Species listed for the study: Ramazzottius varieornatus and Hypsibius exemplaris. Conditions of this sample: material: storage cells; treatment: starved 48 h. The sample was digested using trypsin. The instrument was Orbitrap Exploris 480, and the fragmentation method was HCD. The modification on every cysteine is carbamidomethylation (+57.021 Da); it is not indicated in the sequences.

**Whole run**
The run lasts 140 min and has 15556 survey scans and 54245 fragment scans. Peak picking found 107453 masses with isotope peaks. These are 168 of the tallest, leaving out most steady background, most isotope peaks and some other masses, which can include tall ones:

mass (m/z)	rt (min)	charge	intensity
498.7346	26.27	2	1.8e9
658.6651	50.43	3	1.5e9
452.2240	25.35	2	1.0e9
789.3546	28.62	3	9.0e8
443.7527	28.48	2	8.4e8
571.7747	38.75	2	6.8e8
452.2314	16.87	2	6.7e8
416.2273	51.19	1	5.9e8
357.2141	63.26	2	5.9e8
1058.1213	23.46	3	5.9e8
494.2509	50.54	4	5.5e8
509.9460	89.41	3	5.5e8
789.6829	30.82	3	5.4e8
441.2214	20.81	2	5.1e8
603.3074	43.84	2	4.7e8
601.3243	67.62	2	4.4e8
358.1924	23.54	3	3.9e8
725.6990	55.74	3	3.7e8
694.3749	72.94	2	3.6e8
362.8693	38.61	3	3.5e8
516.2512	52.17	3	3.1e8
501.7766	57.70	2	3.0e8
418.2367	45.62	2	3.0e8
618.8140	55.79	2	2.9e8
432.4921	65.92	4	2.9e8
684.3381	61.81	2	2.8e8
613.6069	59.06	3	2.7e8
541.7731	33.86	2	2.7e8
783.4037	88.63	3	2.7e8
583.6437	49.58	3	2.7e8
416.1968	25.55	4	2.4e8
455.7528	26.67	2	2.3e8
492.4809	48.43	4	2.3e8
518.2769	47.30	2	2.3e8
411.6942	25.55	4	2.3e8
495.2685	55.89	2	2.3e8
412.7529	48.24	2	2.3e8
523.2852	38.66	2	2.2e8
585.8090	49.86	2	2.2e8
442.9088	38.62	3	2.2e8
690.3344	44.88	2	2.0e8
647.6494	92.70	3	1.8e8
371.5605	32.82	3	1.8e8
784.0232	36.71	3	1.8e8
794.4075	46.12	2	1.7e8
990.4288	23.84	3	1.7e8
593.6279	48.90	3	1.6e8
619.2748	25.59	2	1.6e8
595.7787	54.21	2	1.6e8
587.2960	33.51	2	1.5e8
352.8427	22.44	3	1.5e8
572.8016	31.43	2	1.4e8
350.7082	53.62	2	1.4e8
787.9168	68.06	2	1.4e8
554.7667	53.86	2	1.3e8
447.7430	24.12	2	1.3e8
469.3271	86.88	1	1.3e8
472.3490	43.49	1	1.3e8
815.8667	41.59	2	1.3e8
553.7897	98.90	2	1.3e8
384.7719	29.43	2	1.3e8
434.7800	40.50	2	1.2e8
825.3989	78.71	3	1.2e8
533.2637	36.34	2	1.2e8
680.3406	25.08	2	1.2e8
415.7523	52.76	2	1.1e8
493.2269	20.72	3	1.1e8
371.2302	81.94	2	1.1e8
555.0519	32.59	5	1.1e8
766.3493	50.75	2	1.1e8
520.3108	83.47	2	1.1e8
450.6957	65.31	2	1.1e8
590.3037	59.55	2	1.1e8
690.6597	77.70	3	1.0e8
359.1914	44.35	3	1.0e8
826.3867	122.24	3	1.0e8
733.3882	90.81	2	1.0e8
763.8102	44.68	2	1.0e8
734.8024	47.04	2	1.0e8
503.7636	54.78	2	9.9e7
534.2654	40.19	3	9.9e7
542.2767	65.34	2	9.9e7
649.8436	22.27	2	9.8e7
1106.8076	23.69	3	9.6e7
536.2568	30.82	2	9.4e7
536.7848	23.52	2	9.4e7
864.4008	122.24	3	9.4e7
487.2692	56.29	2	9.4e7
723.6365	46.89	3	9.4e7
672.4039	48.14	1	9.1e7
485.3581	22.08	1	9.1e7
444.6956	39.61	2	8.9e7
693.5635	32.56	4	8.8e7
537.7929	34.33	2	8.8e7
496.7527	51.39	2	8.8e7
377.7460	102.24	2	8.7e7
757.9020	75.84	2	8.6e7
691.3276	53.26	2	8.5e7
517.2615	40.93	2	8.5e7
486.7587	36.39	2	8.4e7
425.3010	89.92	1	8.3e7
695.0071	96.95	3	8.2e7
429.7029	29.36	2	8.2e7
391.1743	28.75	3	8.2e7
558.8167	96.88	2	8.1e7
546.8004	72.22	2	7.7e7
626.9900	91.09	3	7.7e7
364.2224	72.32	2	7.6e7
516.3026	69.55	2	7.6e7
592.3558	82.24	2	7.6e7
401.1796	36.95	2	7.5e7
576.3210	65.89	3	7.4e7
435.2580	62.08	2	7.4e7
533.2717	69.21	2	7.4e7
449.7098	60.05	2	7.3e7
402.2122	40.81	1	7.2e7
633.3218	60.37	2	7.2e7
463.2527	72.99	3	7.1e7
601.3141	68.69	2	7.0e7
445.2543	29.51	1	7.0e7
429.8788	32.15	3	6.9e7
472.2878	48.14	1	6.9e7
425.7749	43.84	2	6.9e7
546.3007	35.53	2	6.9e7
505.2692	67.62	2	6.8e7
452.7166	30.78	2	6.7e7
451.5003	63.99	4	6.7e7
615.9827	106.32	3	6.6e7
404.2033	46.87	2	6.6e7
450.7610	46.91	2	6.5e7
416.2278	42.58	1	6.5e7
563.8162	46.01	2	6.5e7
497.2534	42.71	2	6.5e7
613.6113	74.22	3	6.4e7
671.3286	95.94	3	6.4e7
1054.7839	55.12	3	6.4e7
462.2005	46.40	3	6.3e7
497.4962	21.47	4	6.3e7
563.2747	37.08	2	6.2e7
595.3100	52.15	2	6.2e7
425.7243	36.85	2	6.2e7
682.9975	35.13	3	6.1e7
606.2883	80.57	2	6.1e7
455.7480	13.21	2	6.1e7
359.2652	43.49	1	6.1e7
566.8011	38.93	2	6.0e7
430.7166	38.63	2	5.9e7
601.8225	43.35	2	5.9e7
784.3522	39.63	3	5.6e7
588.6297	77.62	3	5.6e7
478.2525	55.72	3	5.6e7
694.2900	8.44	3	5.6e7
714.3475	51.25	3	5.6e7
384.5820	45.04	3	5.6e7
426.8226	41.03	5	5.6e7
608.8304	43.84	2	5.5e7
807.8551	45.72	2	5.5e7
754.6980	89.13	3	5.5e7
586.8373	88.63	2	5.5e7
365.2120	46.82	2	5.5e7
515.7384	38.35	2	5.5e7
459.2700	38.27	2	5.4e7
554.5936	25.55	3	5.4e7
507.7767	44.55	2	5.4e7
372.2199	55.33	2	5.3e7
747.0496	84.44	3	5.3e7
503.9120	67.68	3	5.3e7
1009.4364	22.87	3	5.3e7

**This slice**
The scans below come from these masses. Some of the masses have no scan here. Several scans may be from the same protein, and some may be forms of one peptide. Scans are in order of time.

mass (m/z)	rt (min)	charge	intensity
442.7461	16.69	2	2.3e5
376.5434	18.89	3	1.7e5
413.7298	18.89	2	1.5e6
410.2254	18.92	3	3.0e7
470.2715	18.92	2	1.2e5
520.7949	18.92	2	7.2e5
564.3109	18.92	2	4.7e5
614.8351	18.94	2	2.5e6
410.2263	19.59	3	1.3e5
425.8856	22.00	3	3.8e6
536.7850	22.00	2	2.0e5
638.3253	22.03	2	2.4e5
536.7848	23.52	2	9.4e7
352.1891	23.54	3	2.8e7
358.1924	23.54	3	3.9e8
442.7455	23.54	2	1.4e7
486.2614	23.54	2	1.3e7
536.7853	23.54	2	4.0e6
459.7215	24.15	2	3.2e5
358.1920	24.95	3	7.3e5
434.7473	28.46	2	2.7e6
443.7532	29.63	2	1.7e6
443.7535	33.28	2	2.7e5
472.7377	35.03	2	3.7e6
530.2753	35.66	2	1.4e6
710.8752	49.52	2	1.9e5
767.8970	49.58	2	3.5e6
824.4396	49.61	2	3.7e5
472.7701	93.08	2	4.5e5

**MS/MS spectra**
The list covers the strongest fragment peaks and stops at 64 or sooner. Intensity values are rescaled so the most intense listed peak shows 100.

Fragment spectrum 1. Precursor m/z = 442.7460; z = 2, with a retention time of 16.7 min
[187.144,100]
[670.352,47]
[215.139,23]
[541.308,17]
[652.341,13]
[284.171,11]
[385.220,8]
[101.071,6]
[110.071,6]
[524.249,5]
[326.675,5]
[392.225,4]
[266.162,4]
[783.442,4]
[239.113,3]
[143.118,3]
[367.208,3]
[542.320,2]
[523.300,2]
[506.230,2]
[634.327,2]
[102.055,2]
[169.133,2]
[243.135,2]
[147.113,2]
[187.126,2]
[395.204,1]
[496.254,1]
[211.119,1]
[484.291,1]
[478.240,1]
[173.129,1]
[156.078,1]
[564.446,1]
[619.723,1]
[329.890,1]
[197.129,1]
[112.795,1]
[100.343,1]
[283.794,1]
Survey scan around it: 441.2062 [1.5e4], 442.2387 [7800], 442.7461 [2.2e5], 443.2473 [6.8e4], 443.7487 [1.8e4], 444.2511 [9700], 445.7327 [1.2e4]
Identified fragments:
imm(E): 102.055
imm(H): 110.071
y1: 147.113
a2: 187.144
b2-H2O: 197.129
int(TH-CO): 211.119
b2: 215.139
int(TH): 239.113
int(LE): 243.135
y2-H2O: 266.162
y2: 284.171
y6-H2O 2+: 326.675
y3-H2O: 367.208
y3: 385.220
y7 2+: 392.225
int(GVTH): 395.204
y4: 484.291
y5-H2O: 523.300
y5: 541.308
y6-H2O: 652.341
y6: 670.352
y7: 783.442
Sequence: TLEGVTHK 0.99

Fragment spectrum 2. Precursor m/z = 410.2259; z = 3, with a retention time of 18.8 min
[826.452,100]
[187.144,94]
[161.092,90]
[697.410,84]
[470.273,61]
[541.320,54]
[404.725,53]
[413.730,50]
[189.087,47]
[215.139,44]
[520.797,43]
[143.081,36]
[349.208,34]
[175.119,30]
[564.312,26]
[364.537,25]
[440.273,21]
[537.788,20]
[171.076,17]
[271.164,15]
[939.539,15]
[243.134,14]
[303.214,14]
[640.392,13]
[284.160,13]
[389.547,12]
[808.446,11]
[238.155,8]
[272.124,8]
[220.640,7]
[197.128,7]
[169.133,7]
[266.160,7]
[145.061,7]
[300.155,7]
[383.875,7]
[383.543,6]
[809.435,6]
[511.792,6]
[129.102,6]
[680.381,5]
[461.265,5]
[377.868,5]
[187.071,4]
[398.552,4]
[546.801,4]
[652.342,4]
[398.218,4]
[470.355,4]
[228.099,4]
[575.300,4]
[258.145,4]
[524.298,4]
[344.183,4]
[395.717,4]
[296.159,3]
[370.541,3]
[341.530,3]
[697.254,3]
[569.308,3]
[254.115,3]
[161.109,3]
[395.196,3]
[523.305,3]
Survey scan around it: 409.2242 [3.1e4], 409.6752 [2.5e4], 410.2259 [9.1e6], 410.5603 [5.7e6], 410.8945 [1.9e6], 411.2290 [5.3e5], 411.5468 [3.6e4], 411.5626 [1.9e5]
Identified fragments:
a2: 161.092
b2-H2O: 171.076
y1: 175.119
int(EG): 187.071
int(TL-CO): 187.144
b2: 189.087
int(TL-H2O): 197.128
int(TL): 215.139
y3 2+: 220.640
int(LE): 243.134
int(GVT): 258.145
int(HK): 266.160
y4 2+: 271.164
b3-H2O: 272.124
int(LEG): 300.155
y2: 303.214
int(TLE): 344.183
y6 2+: 349.208
y7-H2O 2+: 404.725
y7 2+: 413.730
y3: 440.273
y8-H2O 2+: 461.265
y8 2+: 470.273
y9-H2O 2+: 511.792
y9 2+: 520.797
y4-H2O: 523.305
y4-NH3: 524.298
y4: 541.320
y10 2+: 564.312
y5: 640.392
y6-NH3: 680.381
y6: 697.410
y7-H2O: 808.446
y7: 826.452
y8: 939.539
Sequence: TSTLEGVTHKR 0.99

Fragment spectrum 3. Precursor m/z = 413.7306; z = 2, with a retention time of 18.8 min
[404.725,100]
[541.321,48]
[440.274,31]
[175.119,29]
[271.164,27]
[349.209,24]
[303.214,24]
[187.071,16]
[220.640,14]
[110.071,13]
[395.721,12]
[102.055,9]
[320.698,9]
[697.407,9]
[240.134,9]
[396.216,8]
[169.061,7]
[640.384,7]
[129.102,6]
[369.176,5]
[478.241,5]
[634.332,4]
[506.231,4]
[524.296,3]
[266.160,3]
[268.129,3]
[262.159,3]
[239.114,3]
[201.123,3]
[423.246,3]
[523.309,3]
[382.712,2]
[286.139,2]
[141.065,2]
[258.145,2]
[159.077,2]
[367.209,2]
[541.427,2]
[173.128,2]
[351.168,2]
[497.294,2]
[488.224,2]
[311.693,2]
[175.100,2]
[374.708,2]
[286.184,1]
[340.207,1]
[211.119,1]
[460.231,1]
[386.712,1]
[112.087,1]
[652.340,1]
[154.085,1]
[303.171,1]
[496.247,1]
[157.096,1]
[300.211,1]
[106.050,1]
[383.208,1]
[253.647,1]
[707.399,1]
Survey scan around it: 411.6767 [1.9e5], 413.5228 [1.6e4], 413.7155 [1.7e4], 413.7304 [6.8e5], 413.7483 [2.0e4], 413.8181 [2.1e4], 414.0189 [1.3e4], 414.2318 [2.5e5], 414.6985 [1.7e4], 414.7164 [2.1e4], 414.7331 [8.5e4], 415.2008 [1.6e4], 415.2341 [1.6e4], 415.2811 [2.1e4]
Compared with scan 2, the neutral mass is about 402.21 Da lighter. The two peak together, so the shorter may have broken off the longer in the ion source. Recurring here: that scan's y1, y2, y3, y4, y4 2+, y5, y6 and y6 2+.
Identified fragments:
a1: 102.055
imm(H): 110.071
imm(R-NH3): 112.087
int(GV-CO): 129.102
int(GV): 157.096
a2: 159.077
b2-H2O: 169.061
int(VT-CO): 173.128
y1: 175.119
b2: 187.071
int(VT): 201.123
int(TH-CO): 211.119
int(TH): 239.114
a3: 258.145
y4-H2O 2+: 262.159
int(HK): 266.160
b3-H2O: 268.129
y4 2+: 271.164
b3: 286.139
y2-NH3: 286.184
y2: 303.214
y5-H2O 2+: 311.693
y5 2+: 320.698
y6-H2O 2+: 340.207
y6 2+: 349.209
int(THK): 367.209
b4-H2O: 369.176
p-H2O 2+: 404.725
y3-NH3: 423.246
y3: 440.274
b5-H2O: 506.231
y4-H2O: 523.309
y4-NH3: 524.296
y4: 541.321
b6-H2O: 634.332
y5: 640.384
b6: 652.340
y6: 697.407
Sequence: EGVTHKR 0.99

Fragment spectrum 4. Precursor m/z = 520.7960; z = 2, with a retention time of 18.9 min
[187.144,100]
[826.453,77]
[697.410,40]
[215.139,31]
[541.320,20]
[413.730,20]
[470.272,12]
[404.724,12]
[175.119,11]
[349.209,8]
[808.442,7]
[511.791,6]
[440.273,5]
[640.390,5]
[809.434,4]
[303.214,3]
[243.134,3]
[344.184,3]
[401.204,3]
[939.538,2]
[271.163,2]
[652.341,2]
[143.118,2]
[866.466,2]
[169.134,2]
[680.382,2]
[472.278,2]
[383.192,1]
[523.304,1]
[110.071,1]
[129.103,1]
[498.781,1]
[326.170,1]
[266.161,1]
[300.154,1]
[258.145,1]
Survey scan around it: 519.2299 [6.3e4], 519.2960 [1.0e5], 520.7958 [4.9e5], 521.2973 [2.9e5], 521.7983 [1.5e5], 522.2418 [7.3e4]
Compared with scan 1, this peptide measures about 156.10 Da heavier. The peaks in common include that scan's b2. Shifted by that mass: scan 1's y1 to 303.214 (y2 here), y2 to 440.273 (y3 here), y3 to 541.320 (y4 here), y4 to 640.390 (y5 here), y5 to 697.410 (y6 here).
Identified fragments:
imm(H): 110.071
y1: 175.119
a2: 187.144
b2: 215.139
int(LE): 243.134
int(GVT): 258.145
int(HK): 266.161
y4 2+: 271.163
int(LEG): 300.154
y2: 303.214
b3-H2O: 326.170
b3: 344.184
y6 2+: 349.209
b4-H2O: 383.192
b4: 401.204
y7-H2O 2+: 404.724
y7 2+: 413.730
y3: 440.273
y8 2+: 470.272
p-H2O 2+: 511.791
y4: 541.320
y5: 640.390
y6-NH3: 680.382
y6: 697.410
y7-H2O: 808.442
y7-NH3: 809.434
y7: 826.453
b8: 866.466
y8: 939.538
Sequence: TLEGVTHKR 0.99

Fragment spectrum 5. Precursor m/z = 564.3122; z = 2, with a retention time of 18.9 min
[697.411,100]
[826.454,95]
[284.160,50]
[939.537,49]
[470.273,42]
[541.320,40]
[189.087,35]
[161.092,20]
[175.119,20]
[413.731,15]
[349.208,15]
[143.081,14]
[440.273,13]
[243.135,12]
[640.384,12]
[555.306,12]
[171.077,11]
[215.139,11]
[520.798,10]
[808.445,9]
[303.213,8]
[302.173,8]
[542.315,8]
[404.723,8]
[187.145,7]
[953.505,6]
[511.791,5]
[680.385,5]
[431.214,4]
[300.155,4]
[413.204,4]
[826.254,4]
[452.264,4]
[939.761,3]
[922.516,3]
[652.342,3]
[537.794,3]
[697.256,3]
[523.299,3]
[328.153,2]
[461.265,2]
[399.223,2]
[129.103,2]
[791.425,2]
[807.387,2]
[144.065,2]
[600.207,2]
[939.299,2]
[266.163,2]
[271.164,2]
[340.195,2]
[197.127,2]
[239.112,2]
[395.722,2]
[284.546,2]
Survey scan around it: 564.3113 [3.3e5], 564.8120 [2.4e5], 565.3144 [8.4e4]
Relative to scan 4, the neutral mass is about 87.03 Da heavier. The two peak together, so the shorter may have broken off the longer in the ion source. Recurring here: scan 4's y4, y5, y6, y6 2+, y7, y7 2+, y8 and y8 2+. Moved by the same mass: that scan's b2 to 302.173 (b3 here), b3 to 431.214 (b4 here), b8 to 953.505 (b9 here).
Identified fragments:
a2: 161.092
b2-H2O: 171.077
y1: 175.119
int(TL-CO): 187.145
b2: 189.087
int(TL-H2O): 197.127
int(TL): 215.139
int(TH): 239.112
int(LE): 243.135
int(HK): 266.163
b3-H2O: 284.160
int(LEG): 300.155
b3: 302.173
y2: 303.213
y6 2+: 349.208
int(LEGV): 399.223
y7-H2O 2+: 404.723
y7 2+: 413.731
b4: 431.214
y3: 440.273
y8-H2O 2+: 461.265
y8 2+: 470.273
y9-H2O 2+: 511.791
y9 2+: 520.798
y4: 541.320
p-H2O 2+: 555.306
y5: 640.384
y6-NH3: 680.385
y6: 697.411
y7-H2O: 808.445
y7: 826.454
y8-NH3: 922.516
y8: 939.537
b9: 953.505
Sequence: STLEGVTHKR 0.99

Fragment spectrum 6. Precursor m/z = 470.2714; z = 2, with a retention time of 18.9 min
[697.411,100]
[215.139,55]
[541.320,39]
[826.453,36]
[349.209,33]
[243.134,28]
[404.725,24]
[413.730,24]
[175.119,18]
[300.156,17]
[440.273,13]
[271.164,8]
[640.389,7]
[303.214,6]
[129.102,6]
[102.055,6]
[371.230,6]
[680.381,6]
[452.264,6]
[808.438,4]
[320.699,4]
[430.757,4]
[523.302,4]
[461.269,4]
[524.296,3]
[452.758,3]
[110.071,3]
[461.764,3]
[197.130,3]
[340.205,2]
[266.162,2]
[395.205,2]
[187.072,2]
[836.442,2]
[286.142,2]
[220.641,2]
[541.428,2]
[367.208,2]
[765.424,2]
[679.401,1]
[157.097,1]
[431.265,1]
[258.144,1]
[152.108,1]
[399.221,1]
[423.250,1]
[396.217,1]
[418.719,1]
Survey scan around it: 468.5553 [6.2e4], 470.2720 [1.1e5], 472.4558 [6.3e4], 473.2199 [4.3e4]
Relative to scan 4, this peptide measures about 101.05 Da lighter. The two peak together, so the shorter may have broken off the longer in the ion source. Shared peaks include that scan's y3, y4, y4 2+, y5, y6, y6 2+, y7 and y7 2+. Shifted by that mass: scan 4's b3 to 243.134 (b2 here), b4 to 300.156 (b3 here), b8 to 765.424 (b7 here).
Identified fragments:
imm(E): 102.055
imm(H): 110.071
int(GV-CO): 129.102
int(GV): 157.097
y1: 175.119
int(EG): 187.072
a2: 215.139
b2: 243.134
int(GVT): 258.144
int(HK): 266.162
y4 2+: 271.164
int(EGV): 286.142
b3: 300.156
y2: 303.214
y5 2+: 320.699
y6-H2O 2+: 340.205
y6 2+: 349.209
int(THK): 367.208
a4: 371.230
int(GVTH): 395.205
b4: 399.221
y7-H2O 2+: 404.725
y7 2+: 413.730
y3-NH3: 423.250
y3: 440.273
p-H2O 2+: 461.269
y4-NH3: 524.296
y4: 541.320
y5: 640.389
y6-H2O: 679.401
y6-NH3: 680.381
y6: 697.411
b7: 765.424
y7-H2O: 808.438
y7: 826.453
Sequence: LEGVTHKR 0.99

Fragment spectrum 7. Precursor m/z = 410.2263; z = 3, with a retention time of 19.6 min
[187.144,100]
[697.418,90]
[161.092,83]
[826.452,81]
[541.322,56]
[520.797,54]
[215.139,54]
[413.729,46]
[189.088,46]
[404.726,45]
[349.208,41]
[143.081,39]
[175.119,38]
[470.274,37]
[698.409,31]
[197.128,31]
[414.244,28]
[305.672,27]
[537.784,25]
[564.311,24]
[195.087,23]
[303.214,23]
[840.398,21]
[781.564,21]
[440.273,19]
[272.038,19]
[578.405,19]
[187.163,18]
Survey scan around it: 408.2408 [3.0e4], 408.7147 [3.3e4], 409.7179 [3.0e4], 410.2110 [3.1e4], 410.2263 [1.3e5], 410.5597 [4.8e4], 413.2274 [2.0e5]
Same precursor as scan 2. Shared peaks include scan 2's y4, y6, y6 2+, y7, y7 2+, y8 2+, y9 2+ and y10 2+.
Identified fragments:
a2: 161.092
y1: 175.119
int(TL-CO): 187.144
b2: 189.088
int(TL-H2O): 197.128
int(TL): 215.139
y2: 303.214
y6 2+: 349.208
y7-H2O 2+: 404.726
y7 2+: 413.729
y3: 440.273
y8 2+: 470.274
y9 2+: 520.797
y4: 541.322
y10 2+: 564.311
y6: 697.418
y7: 826.452
Sequence: TSTLEGVTHKR 0.99

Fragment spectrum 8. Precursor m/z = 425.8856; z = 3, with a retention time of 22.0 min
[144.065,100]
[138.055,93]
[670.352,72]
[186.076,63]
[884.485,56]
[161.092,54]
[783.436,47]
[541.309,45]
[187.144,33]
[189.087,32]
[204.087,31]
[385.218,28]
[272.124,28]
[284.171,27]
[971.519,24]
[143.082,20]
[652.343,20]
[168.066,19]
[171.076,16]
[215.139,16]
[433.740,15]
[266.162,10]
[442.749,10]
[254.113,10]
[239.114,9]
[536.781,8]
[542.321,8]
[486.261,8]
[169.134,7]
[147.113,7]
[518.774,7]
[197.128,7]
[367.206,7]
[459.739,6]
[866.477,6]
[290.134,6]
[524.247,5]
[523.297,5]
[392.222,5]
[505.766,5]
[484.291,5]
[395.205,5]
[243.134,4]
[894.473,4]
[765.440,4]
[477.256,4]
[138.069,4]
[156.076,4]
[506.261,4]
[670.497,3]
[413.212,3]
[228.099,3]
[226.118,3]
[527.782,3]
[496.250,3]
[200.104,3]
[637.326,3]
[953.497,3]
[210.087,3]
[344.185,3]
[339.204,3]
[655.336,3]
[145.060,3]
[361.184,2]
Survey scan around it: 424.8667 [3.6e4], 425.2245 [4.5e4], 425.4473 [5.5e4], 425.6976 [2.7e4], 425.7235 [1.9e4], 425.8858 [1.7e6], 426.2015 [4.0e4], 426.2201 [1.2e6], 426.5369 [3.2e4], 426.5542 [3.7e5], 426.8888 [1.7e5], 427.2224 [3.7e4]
Identified fragments:
oxonium HexNAc fragment: 138.055
oxonium HexNAc fragment: 144.065
y1: 147.113
a2: 161.092
oxonium HexNAc-2H2O: 168.066
b2-H2O: 171.076
oxonium HexNAc-H2O: 186.076
int(TL-CO): 187.144
b2: 189.087
int(TL-H2O): 197.128
oxonium HexNAc: 204.087
int(TL): 215.139
int(TH): 239.114
int(LE): 243.134
y2-H2O: 266.162
b3-H2O: 272.124
y2: 284.171
b3: 290.134
y3-H2O: 367.206
y3: 385.218
y7 2+: 392.222
int(GVTH): 395.205
y8-H2O 2+: 433.740
y8 2+: 442.749
y9-H2O 2+: 477.256
y4: 484.291
y9 2+: 486.261
y5-H2O: 523.297
Y0 2+: 536.781
y5: 541.309
y6-H2O: 652.343
y6: 670.352
y7: 783.436
y8-H2O: 866.477
y8: 884.485
y9-H2O: 953.497
y9: 971.519
Sequence: TSTLEGVTHK, carrying O-linked sugar of composition HexNAc1 (+203.079 Da) at an undetermined site 0.90

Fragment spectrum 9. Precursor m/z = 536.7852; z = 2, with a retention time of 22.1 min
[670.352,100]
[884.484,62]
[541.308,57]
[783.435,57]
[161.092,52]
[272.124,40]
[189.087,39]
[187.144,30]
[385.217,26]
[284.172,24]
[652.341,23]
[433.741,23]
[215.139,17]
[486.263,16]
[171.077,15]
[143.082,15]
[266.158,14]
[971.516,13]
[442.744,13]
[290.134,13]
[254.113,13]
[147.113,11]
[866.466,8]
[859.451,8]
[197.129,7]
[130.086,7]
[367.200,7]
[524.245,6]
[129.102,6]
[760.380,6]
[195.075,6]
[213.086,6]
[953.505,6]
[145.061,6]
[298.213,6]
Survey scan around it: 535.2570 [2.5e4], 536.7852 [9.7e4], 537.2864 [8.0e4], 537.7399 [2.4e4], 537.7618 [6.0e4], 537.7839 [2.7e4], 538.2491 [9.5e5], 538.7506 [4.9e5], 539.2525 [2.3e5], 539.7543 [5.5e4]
Compared with scan 2, the neutral mass is about 156.10 Da lighter. Recurring here: that scan's b2. Shifted by that mass: scan 2's y2 to 147.113 (y1 here), y3 to 284.172 (y2 here), y4 to 385.217 (y3 here), y6 to 541.308 (y5 here), y7 to 670.352 (y6 here).
Identified fragments:
y1-H2O: 129.102
y1-NH3: 130.086
y1: 147.113
a2: 161.092
b2-H2O: 171.077
int(TL-CO): 187.144
b2: 189.087
int(TL-H2O): 197.129
int(TL): 215.139
b3-H2O: 272.124
y2: 284.172
b3: 290.134
y3: 385.217
y8-H2O 2+: 433.741
y8 2+: 442.744
y9 2+: 486.263
y5: 541.308
y6-H2O: 652.341
y6: 670.352
y7: 783.435
y8-H2O: 866.466
y8: 884.484
y9-H2O: 953.505
y9: 971.516
Sequence: TSTLEGVTHK 0.99

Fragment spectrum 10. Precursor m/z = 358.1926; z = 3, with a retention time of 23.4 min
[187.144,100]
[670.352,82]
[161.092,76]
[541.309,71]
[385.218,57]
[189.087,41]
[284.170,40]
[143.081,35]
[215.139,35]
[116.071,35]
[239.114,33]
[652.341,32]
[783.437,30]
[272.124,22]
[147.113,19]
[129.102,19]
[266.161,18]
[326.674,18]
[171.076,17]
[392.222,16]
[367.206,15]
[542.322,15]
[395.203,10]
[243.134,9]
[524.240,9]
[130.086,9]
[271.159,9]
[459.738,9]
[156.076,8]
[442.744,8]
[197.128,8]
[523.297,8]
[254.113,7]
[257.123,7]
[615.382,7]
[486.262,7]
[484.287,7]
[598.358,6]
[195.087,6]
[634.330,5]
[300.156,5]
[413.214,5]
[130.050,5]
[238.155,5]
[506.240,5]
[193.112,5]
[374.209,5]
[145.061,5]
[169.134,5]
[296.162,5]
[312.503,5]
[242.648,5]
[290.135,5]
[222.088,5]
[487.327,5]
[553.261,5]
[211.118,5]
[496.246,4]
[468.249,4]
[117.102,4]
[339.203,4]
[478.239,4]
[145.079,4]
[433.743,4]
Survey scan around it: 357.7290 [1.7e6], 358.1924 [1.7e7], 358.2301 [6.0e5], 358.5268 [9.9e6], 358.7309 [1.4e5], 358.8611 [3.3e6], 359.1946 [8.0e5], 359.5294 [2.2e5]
Same neutral mass as scan 9, in a different charge state. The peaks in common include that scan's y1, y2, y3, y5, y6, y7, y8 2+ and y9 2+.
Identified fragments:
y1-H2O: 129.102
y1-NH3: 130.086
y1: 147.113
a2: 161.092
b2-H2O: 171.076
int(TL-CO): 187.144
b2: 189.087
y3 2+: 193.112
int(TL-H2O): 197.128
int(TH-CO): 211.118
int(TL): 215.139
int(TH): 239.114
y4 2+: 242.648
int(LE): 243.134
y2-H2O: 266.161
y5 2+: 271.159
b3-H2O: 272.124
y2: 284.170
b3: 290.135
int(LEG): 300.156
y6-H2O 2+: 326.674
y3-H2O: 367.206
y3: 385.218
y7 2+: 392.222
int(GVTH): 395.203
y8-H2O 2+: 433.743
y8 2+: 442.744
y4: 484.287
y9 2+: 486.262
y5-H2O: 523.297
y5: 541.309
y6-H2O: 652.341
y6: 670.352
y7: 783.437
Sequence: TSTLEGVTHK 0.99

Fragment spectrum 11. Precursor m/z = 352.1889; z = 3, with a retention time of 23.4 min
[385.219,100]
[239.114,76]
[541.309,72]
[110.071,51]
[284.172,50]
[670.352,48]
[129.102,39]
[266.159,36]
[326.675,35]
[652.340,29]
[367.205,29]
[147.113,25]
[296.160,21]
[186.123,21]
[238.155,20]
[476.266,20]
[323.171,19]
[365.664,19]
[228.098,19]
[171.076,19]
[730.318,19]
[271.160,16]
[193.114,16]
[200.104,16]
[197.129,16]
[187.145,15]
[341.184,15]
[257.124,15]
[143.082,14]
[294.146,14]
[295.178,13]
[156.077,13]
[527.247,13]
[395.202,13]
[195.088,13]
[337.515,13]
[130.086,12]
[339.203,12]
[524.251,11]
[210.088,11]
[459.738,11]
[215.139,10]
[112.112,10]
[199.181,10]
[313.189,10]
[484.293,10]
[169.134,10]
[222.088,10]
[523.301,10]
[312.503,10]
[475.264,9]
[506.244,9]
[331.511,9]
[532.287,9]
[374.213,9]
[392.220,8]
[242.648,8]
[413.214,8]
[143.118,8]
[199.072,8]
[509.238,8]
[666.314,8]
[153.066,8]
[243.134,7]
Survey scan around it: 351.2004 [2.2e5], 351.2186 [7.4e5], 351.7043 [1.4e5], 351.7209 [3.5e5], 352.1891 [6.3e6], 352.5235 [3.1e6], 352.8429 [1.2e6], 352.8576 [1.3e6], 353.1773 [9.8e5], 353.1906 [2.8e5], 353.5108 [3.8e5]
Compared with scan 9, the neutral mass is about 18.01 Da lighter. Shared peaks include that scan's y1, y2, y3 and y5. Shifted by that mass: that scan's b2 to 171.076.
Identified fragments:
imm(H): 110.071
y1-H2O: 129.102
y1-NH3: 130.086
a2: 143.082
y1: 147.113
b2-H2O: 153.066
b2: 171.076
int(TL-CO): 187.145
y3 2+: 193.114
int(TL-H2O): 197.129
int(TL): 215.139
int(TH): 239.114
y4 2+: 242.648
int(LE): 243.134
y2-H2O: 266.159
y5 2+: 271.160
y2: 284.172
y6-H2O 2+: 326.675
y3: 385.219
y7 2+: 392.220
int(GVTH): 395.202
y4: 484.293
y5-H2O: 523.301
y5: 541.309
Sequence: T(-h2o)STLEGVTHK 0.55; else TS(-h2o)TLEGVTHK 0.25
These differ only in where the modification sits.

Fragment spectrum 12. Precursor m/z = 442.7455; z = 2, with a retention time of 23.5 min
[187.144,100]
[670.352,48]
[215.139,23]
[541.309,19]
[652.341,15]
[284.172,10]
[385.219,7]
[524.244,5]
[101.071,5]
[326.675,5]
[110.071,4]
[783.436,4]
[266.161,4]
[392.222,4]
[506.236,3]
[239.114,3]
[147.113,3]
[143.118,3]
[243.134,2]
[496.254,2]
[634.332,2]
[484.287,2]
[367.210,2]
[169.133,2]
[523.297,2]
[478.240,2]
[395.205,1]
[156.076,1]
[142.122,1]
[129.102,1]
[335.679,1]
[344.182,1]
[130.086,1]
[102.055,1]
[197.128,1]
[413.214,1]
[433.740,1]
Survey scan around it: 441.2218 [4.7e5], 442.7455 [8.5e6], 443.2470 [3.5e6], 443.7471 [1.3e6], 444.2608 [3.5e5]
Same precursor as scan 1, but 7 min later. Shared peaks include that scan's y1, y2, y3, y4, y5, y6, y7 and y7 2+.
Identified fragments:
imm(E): 102.055
imm(H): 110.071
y1-H2O: 129.102
y1-NH3: 130.086
y1: 147.113
a2: 187.144
b2-H2O: 197.128
b2: 215.139
int(TH): 239.114
int(LE): 243.134
y2-H2O: 266.161
y2: 284.172
y6-H2O 2+: 326.675
y6 2+: 335.679
b3: 344.182
y3-H2O: 367.210
y3: 385.219
y7 2+: 392.222
int(GVTH): 395.205
p-H2O 2+: 433.740
y4: 484.287
y5-H2O: 523.297
y5: 541.309
y6-H2O: 652.341
y6: 670.352
y7: 783.436
Sequence: TLEGVTHK 0.99

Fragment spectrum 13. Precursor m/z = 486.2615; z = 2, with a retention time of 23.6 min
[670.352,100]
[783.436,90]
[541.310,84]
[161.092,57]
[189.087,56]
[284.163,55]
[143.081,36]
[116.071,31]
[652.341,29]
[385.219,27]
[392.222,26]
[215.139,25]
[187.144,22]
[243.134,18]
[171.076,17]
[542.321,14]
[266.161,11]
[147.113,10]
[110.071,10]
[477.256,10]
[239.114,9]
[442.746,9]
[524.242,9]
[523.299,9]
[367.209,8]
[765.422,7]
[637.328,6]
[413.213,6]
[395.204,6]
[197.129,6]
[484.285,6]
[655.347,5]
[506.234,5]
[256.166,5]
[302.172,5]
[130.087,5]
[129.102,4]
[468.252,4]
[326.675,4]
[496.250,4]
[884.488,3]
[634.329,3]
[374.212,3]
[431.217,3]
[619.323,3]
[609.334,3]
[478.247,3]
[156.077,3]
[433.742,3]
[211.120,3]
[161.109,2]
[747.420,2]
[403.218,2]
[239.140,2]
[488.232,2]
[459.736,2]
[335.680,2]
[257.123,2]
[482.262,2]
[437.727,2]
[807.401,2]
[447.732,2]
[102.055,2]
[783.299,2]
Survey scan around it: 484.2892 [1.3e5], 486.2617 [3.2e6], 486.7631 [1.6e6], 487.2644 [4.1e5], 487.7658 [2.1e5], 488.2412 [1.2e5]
Relative to scan 1, the neutral mass is about 87.03 Da heavier. Shared peaks include scan 1's y1, y3, y4, y5, y6, y7 and y7 2+. Moved by the same mass: that scan's b2 to 302.172 (b3 here).
Identified fragments:
imm(E): 102.055
imm(H): 110.071
y1-H2O: 129.102
y1-NH3: 130.087
y1: 147.113
a2: 161.092
b2-H2O: 171.076
int(TL-CO): 187.144
b2: 189.087
int(TL-H2O): 197.129
int(TH-CO): 211.120
int(TL): 215.139
int(TH): 239.114
int(LE): 243.134
y2-H2O: 266.161
b3-H2O: 284.163
b3: 302.172
y6-H2O 2+: 326.675
y6 2+: 335.680
y3-H2O: 367.209
y3: 385.219
y7 2+: 392.222
int(GVTH): 395.204
a4: 403.218
b8 2+: 413.213
b4: 431.217
y8-H2O 2+: 433.742
y8 2+: 442.746
p-H2O 2+: 477.256
y4: 484.285
b5: 488.232
y5-H2O: 523.299
y5: 541.310
y6-H2O: 652.341
y6: 670.352
y7-H2O: 765.422
y7: 783.436
b8-H2O: 807.401
y8: 884.488
Sequence: STLEGVTHK 0.99

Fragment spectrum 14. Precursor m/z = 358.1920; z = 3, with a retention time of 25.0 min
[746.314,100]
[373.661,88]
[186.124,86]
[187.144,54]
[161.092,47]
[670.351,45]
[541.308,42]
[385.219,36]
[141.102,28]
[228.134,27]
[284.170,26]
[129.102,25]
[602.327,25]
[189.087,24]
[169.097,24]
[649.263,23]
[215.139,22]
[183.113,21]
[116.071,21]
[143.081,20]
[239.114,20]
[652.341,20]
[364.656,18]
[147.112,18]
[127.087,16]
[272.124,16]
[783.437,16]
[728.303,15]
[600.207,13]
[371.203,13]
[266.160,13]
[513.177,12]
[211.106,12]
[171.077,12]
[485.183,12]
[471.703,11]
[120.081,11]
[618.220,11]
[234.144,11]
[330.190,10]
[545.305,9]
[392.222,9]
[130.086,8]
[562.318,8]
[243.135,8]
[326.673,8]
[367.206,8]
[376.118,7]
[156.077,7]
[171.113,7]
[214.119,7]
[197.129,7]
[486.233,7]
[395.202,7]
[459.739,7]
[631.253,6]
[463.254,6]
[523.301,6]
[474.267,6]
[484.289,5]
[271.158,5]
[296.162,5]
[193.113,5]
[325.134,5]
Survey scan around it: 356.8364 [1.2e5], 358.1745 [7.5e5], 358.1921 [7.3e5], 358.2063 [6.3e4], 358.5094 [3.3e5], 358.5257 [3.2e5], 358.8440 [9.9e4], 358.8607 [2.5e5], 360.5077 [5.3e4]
Same neutral mass as scan 9, in a different charge state, but 3 min later. Shared peaks include scan 9's b2, y1, y2, y3, y5, y6 and y7.
Identified fragments:
y1-H2O: 129.102
y1-NH3: 130.086
y1: 147.112
a2: 161.092
b2-H2O: 171.077
b2: 189.087
y3 2+: 193.113
y2-H2O: 266.160
y5 2+: 271.158
b3-H2O: 272.124
y2: 284.170
y6-H2O 2+: 326.673
y3-H2O: 367.206
y3: 385.219
y7 2+: 392.222
int(GVTH): 395.202
y4: 484.289
y5-H2O: 523.301
y5: 541.308
y6-H2O: 652.341
y6: 670.351
y7: 783.437
Sequence: TSTLEGVTHK 0.99

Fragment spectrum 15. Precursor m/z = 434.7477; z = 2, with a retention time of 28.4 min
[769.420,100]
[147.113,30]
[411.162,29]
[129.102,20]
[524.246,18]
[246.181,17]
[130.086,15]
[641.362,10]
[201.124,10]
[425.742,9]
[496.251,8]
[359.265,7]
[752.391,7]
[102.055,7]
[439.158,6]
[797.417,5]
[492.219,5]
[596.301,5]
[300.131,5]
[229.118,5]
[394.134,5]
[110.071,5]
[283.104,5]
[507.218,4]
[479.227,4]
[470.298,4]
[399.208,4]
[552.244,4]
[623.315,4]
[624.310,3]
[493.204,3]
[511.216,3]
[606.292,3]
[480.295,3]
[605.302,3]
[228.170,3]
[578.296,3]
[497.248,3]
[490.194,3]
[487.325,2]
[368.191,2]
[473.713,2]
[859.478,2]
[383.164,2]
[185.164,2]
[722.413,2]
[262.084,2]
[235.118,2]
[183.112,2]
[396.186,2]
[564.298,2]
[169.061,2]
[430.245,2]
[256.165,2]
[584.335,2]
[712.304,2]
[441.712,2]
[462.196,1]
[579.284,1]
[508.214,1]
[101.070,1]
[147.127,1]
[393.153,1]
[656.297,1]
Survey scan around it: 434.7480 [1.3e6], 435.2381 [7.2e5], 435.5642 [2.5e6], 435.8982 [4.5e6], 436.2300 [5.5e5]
Identified fragments:
imm(Q): 101.070
y1-H2O: 129.102
y1-NH3: 130.086
y1: 147.113
int(E(-h2o)G): 169.061
a2: 183.112
y2-H2O: 228.170
y2: 246.181
int(E(-h2o)GN): 283.104
int(GNQ): 300.131
y3: 359.265
int(E(-h2o)GNQ): 411.162
p-H2O 2+: 425.742
y4-NH3: 470.298
y4: 487.325
b5-H2O: 492.219
b5-NH3: 493.204
y5-NH3: 584.335
b6-H2O: 605.302
b6-NH3: 606.292
b6: 623.315
y6-NH3: 641.362
y7-NH3: 752.391
y7: 769.420
Sequence: VE(-h2o)GNQLVK 0.85

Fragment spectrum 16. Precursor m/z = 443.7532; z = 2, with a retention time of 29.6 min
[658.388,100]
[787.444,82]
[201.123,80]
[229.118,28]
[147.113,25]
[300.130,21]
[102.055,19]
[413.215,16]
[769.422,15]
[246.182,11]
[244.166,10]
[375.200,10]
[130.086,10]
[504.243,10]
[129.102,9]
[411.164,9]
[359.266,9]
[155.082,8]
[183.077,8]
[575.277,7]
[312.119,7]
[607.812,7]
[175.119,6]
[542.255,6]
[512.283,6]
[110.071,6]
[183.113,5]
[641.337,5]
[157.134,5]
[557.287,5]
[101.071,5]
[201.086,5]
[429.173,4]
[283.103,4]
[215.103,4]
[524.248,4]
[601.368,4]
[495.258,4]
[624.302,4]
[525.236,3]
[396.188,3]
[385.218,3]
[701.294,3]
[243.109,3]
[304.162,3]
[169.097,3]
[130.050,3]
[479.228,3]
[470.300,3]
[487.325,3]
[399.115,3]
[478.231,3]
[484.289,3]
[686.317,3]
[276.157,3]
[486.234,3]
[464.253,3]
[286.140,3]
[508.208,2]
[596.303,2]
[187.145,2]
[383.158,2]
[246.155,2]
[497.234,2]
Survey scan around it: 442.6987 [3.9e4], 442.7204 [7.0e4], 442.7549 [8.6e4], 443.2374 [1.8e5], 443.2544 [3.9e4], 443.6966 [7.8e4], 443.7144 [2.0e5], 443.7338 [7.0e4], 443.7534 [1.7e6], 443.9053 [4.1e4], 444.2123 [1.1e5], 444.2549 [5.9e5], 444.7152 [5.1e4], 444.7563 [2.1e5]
Against scan 15, this peptide measures about 18.01 Da heavier. The peaks in common include that scan's y1, y2, y3 and y4.
Identified fragments:
imm(Q): 101.071
imm(E): 102.055
y1-H2O: 129.102
y1-NH3: 130.086
y1: 147.113
a2: 201.123
b2: 229.118
int(NQ): 243.109
y4 2+: 244.166
y2: 246.182
b3: 286.140
int(GNQ): 300.130
y3: 359.266
b4-NH3: 383.158
y7-H2O 2+: 385.218
int(GNQL): 413.215
int(EGNQ): 429.173
y4-NH3: 470.300
y4: 487.325
y5: 601.368
b6-NH3: 624.302
y6: 658.388
y7-H2O: 769.422
Sequence: VEGNQLVK 0.99

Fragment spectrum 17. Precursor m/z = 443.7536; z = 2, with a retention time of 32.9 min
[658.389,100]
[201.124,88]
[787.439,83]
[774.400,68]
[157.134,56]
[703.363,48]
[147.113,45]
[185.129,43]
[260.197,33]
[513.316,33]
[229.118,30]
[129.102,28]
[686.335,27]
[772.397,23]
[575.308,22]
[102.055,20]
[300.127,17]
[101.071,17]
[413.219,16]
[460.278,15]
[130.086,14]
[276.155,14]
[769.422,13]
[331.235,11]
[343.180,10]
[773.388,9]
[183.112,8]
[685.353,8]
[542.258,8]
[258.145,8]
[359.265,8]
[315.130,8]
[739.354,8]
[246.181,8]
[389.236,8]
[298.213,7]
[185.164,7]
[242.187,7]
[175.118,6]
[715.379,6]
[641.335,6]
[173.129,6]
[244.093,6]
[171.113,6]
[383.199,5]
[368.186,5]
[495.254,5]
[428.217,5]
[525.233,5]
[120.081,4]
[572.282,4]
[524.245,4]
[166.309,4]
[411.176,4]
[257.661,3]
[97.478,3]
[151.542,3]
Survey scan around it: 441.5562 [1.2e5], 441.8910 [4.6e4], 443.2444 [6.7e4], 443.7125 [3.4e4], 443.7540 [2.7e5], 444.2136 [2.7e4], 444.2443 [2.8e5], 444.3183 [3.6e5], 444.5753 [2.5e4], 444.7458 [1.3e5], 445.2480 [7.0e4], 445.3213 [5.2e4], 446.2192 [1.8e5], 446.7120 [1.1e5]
Same precursor as scan 16, but 3 min later. Recurring here: scan 16's b2, y1, y2, y3 and y6.
Identified fragments:
imm(Q): 101.071
imm(E): 102.055
y1-H2O: 129.102
y1-NH3: 130.086
y1: 147.113
a2: 201.124
b2: 229.118
y2: 246.181
a3: 258.145
y3: 359.265
y6: 658.389
y7-H2O: 769.422
y7: 787.439
Sequence: VEGNQLVK 0.95

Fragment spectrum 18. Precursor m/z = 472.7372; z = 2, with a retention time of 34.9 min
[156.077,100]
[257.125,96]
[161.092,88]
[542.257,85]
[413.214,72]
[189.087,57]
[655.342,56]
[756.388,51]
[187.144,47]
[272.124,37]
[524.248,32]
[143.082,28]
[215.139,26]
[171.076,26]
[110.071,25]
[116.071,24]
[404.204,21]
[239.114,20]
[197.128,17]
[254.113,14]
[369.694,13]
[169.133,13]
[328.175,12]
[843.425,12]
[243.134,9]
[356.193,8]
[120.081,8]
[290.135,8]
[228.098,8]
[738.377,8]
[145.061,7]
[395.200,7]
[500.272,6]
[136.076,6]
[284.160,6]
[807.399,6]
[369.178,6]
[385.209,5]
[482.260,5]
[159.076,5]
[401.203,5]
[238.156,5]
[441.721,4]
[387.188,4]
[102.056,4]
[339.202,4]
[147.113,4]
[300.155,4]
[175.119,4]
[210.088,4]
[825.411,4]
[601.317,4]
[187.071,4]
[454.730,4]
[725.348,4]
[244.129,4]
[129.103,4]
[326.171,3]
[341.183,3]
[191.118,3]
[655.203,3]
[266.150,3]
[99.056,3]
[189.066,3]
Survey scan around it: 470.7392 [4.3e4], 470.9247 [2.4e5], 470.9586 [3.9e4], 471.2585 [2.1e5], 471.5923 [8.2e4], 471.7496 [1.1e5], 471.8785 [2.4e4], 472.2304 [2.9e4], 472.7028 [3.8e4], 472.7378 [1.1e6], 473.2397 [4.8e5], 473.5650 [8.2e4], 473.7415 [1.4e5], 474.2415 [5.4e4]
Compared with scan 14, this peptide measures about 128.09 Da lighter. The peaks in common include scan 14's b2. Moved by the same mass: scan 14's y2 to 156.077 (y1 here), y3 to 257.125 (y2 here), y4 to 356.193 (y3 here), y5 to 413.214 (y4 here), y6 to 542.257 (y5 here).
Identified fragments:
imm(E): 102.056
imm(H): 110.071
y1: 156.077
int(EG-CO): 159.076
a2: 161.092
b2-H2O: 171.076
int(EG): 187.071
int(TL-CO): 187.144
b2: 189.087
int(TL-H2O): 197.128
int(TL): 215.139
y2-H2O: 239.114
int(LE): 243.134
y2: 257.125
b3-H2O: 272.124
b3: 290.135
int(LEG): 300.155
y6 2+: 328.175
y3: 356.193
y7-H2O 2+: 369.694
b4-H2O: 385.209
int(EGVT): 387.188
y4-H2O: 395.200
int(TLEG): 401.203
y4: 413.214
y5-H2O: 524.248
y5: 542.257
y6: 655.342
y7-H2O: 738.377
y7: 756.388
y8-H2O: 825.411
y8: 843.425
Sequence: TSTLEGVTH 0.99

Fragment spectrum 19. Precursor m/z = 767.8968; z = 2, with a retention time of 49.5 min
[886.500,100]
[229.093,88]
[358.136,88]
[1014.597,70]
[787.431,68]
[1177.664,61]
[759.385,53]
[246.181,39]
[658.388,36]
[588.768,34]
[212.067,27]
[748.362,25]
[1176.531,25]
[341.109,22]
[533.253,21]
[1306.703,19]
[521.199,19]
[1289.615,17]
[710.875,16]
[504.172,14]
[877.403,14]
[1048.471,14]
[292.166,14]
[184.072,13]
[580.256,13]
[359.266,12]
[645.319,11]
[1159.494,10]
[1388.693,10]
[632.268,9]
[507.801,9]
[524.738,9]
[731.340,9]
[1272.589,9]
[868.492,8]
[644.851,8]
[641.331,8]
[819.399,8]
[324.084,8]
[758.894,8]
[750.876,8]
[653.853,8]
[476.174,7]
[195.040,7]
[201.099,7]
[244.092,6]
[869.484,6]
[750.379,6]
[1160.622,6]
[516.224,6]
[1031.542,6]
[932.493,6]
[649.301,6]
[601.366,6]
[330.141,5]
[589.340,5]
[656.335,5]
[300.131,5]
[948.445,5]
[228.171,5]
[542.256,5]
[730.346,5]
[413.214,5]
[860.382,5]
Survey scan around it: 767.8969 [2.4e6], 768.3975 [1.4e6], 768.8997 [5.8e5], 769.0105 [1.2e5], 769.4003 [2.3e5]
Relative to scan 17, this peptide measures about 648.29 Da heavier. Shared peaks include that scan's y2, y3, y6 and y7. Moved by the same mass: that scan's b2 to 877.403 (b7 here).
Identified fragments:
a2: 201.099
b2-NH3: 212.067
y2-H2O: 228.171
b2: 229.093
int(NE): 244.092
y2: 246.181
int(YK): 292.166
int(GNQ): 300.131
a3: 330.141
b3-NH3: 341.109
b3: 358.136
y3: 359.266
int(GNQL): 413.214
b4-NH3: 504.172
y9 2+: 507.801
b9-NH3 2+: 516.224
b4: 521.199
b9 2+: 524.738
b10-NH3 2+: 580.256
b10 2+: 588.768
y5: 601.366
b5-NH3: 632.268
y11-H2O 2+: 644.851
b5: 649.301
y11 2+: 653.853
y6: 658.388
y12 2+: 710.875
b6-H2O: 730.346
b6-NH3: 731.340
b6: 748.362
p-H2O 2+: 758.894
p-NH3 2+: 759.385
y7: 787.431
b7-NH3: 860.382
y8-H2O: 868.492
b7: 877.403
y8: 886.500
y9: 1014.597
b9: 1048.471
b10-NH3: 1159.494
y10-NH3: 1160.622
b10: 1176.531
y10: 1177.664
b11-NH3: 1272.589
b11: 1289.615
y11: 1306.703
b12: 1388.693
Sequence: NNEYKVEGNQLVK 0.99

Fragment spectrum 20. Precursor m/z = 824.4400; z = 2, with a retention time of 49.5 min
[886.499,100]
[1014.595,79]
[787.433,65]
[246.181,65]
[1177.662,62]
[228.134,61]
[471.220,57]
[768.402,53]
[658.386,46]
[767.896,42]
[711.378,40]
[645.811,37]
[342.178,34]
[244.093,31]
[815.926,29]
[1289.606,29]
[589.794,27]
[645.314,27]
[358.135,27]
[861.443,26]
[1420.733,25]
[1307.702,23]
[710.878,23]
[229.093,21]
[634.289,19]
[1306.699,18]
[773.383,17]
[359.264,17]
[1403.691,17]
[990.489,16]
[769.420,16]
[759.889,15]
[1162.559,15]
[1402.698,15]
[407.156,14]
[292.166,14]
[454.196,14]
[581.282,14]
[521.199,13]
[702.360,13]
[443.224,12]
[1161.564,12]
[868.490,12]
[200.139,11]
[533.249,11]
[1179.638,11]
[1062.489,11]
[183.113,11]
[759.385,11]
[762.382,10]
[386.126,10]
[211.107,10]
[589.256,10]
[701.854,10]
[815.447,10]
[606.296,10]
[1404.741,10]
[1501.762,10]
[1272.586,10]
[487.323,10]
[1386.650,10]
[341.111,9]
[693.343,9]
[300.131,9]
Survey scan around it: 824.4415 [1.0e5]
Compared with scan 19, this peptide measures about 113.09 Da heavier. Recurring here: scan 19's y3, y6, y7, y8, y9, y10, y11 and y12 2+. Moved by the same mass: scan 19's b2 to 342.178 (b3 here), b3 to 471.220 (b4 here), b4 to 634.289 (b5 here), b5 to 762.382 (b6 here), b6 to 861.443 (b7 here).
Identified fragments:
a2: 200.139
b2-NH3: 211.107
b2: 228.134
int(NN): 229.093
int(NE): 244.093
y2: 246.181
int(YK): 292.166
int(GNQ): 300.131
b3: 342.178
int(NNE): 358.135
y3: 359.264
int(NEY): 407.156
a4: 443.224
b4-NH3: 454.196
b4: 471.220
y4: 487.323
int(NNEY): 521.199
b10 2+: 581.282
b5: 634.289
b11 2+: 645.314
b11 2+ M+1: 645.811
y6: 658.386
b12-NH3 2+: 693.343
b12 2+: 701.854
y12-NH3 2+: 702.360
y12 2+: 710.878
y13-NH3 2+: 759.385
y13-NH3 2+ M+1: 759.889
b6: 762.382
y13 2+: 767.896
y13 2+ M+1: 768.402
y7-H2O: 769.420
y7: 787.433
p-H2O 2+: 815.447
p-NH3 2+: 815.926
b7: 861.443
y8-H2O: 868.490
y8: 886.499
b8: 990.489
y9: 1014.595
b10: 1161.564
b10 M+1: 1162.559
y10: 1177.662
b11-NH3: 1272.586
b11: 1289.606
y11: 1306.699
y11 M+1: 1307.702
b12: 1402.698
b12 M+1: 1403.691
y12: 1420.733
b13: 1501.762
Sequence: INNEYKVEGNQLVK 0.99

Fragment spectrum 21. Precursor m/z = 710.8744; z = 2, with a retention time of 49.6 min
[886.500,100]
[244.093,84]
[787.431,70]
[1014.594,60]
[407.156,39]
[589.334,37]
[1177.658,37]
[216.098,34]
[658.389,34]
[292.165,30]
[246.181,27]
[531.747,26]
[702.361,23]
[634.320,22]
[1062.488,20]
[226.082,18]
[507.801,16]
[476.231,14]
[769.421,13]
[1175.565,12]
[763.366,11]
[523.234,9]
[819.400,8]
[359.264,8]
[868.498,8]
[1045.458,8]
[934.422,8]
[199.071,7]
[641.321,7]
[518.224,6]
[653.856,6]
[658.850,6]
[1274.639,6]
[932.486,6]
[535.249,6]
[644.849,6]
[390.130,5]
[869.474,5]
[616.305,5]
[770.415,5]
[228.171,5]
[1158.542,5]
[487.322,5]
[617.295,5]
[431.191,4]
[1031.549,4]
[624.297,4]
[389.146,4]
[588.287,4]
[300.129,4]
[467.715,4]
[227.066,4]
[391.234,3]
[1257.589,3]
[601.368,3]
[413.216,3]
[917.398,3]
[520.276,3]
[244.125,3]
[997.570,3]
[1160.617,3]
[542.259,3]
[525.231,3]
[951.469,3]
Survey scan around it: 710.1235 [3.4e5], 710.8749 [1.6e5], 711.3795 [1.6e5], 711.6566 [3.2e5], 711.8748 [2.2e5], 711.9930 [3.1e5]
Against scan 19, the neutral mass is about 114.04 Da lighter. Shared peaks include that scan's y5, y6, y7, y8, y9, y9 2+, y10 and y11 2+. Moved by the same mass: scan 19's b3 to 244.093 (b2 here), b4 to 407.156 (b3 here), b5 to 535.249 (b4 here), b6 to 634.320 (b5 here), b7 to 763.366 (b6 here).
Identified fragments:
a2: 216.098
b2-H2O: 226.082
b2-NH3: 227.066
y2-H2O: 228.171
b2: 244.093
y2: 246.181
int(YK): 292.165
int(GNQ): 300.129
y3: 359.264
b3-H2O: 389.146
b3-NH3: 390.130
int(YKV): 391.234
b3: 407.156
int(GNQL): 413.216
b8 2+: 467.715
y4: 487.322
y9 2+: 507.801
b4-NH3: 518.224
int(EYKV): 520.276
b9-NH3 2+: 523.234
b9 2+: 531.747
b4: 535.249
b10 2+: 588.287
y10 2+: 589.334
y5: 601.368
b5-H2O: 616.305
b5-NH3: 617.295
b5: 634.320
y11-H2O 2+: 644.849
y11 2+: 653.856
y6: 658.389
p-NH3 2+: 702.361
b6: 763.366
y7-H2O: 769.421
y7: 787.431
y8-H2O: 868.498
y8-NH3: 869.474
y8: 886.500
b8-NH3: 917.398
b8: 934.422
y9-NH3: 997.570
y9: 1014.594
b9-NH3: 1045.458
b9: 1062.488
b10-NH3: 1158.542
b10: 1175.565
y10: 1177.658
b11: 1274.639
Sequence: NEYKVEGNQLVK 0.99

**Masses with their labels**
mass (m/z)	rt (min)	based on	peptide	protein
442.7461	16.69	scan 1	TLEGVTHK	SAHS8 (A0A1D1UJQ1)
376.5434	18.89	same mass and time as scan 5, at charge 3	STLEGVTHKR	SAHS8 (A0A1D1UJQ1)
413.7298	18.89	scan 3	EGVTHKR	SAHS8 (A0A1D1UJQ1)
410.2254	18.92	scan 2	TSTLEGVTHKR	SAHS8 (A0A1D1UJQ1)
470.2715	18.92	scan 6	LEGVTHKR	SAHS8 (A0A1D1UJQ1)
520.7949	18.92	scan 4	TLEGVTHKR	SAHS8 (A0A1D1UJQ1)
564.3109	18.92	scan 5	STLEGVTHKR	SAHS8 (A0A1D1UJQ1)
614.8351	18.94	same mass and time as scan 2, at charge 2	TSTLEGVTHKR	SAHS8 (A0A1D1UJQ1)
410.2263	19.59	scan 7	TSTLEGVTHKR	SAHS8 (A0A1D1UJQ1)
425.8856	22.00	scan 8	TSTLEGVTHK with O-linked sugar of composition HexNAc1 (+203.079 Da); the site is not settled	SAHS8 (A0A1D1UJQ1)
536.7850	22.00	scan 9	TSTLEGVTHK	SAHS8 (A0A1D1UJQ1)
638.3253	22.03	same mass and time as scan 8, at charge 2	TSTLEGVTHK with O-linked sugar of composition HexNAc1 (+203.079 Da); the site is not settled	SAHS8 (A0A1D1UJQ1)
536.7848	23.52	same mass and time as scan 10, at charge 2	TSTLEGVTHK	SAHS8 (A0A1D1UJQ1)
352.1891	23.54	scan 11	T(-h2o)STLEGVTHK (site uncertain)	SAHS8 (A0A1D1UJQ1)
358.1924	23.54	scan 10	TSTLEGVTHK	SAHS8 (A0A1D1UJQ1)
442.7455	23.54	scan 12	TLEGVTHK	SAHS8 (A0A1D1UJQ1)
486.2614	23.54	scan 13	STLEGVTHK	SAHS8 (A0A1D1UJQ1)
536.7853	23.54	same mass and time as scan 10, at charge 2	TSTLEGVTHK	SAHS8 (A0A1D1UJQ1)
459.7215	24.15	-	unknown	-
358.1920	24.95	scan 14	TSTLEGVTHK	SAHS8 (A0A1D1UJQ1)
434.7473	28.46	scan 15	VE(-h2o)GNQLVK	SAHS8 (A0A1D1UJQ1)
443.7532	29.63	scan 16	VEGNQLVK	SAHS8 (A0A1D1UJQ1)
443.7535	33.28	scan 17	VEGNQLVK	SAHS8 (A0A1D1UJQ1)
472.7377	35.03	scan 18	TSTLEGVTH	SAHS8 (A0A1D1UJQ1)
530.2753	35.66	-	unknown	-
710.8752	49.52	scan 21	NEYKVEGNQLVK	SAHS8 (A0A1D1UJQ1)
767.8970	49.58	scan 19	NNEYKVEGNQLVK	SAHS8 (A0A1D1UJQ1)
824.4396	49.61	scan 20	INNEYKVEGNQLVK	SAHS8 (A0A1D1UJQ1)
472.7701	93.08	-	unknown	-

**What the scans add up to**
- Scans 1, 2, 3, 4, 5, 6, 7, 8, 9, 10, 11, 12, 13, 14, 15, 16, 17, 18, 19, 20 and 21: 13 peptides of SAHS8 (RvY_02430-1, A0A1D1UJQ1). These scans cover residues 143-167 of its 173 residues.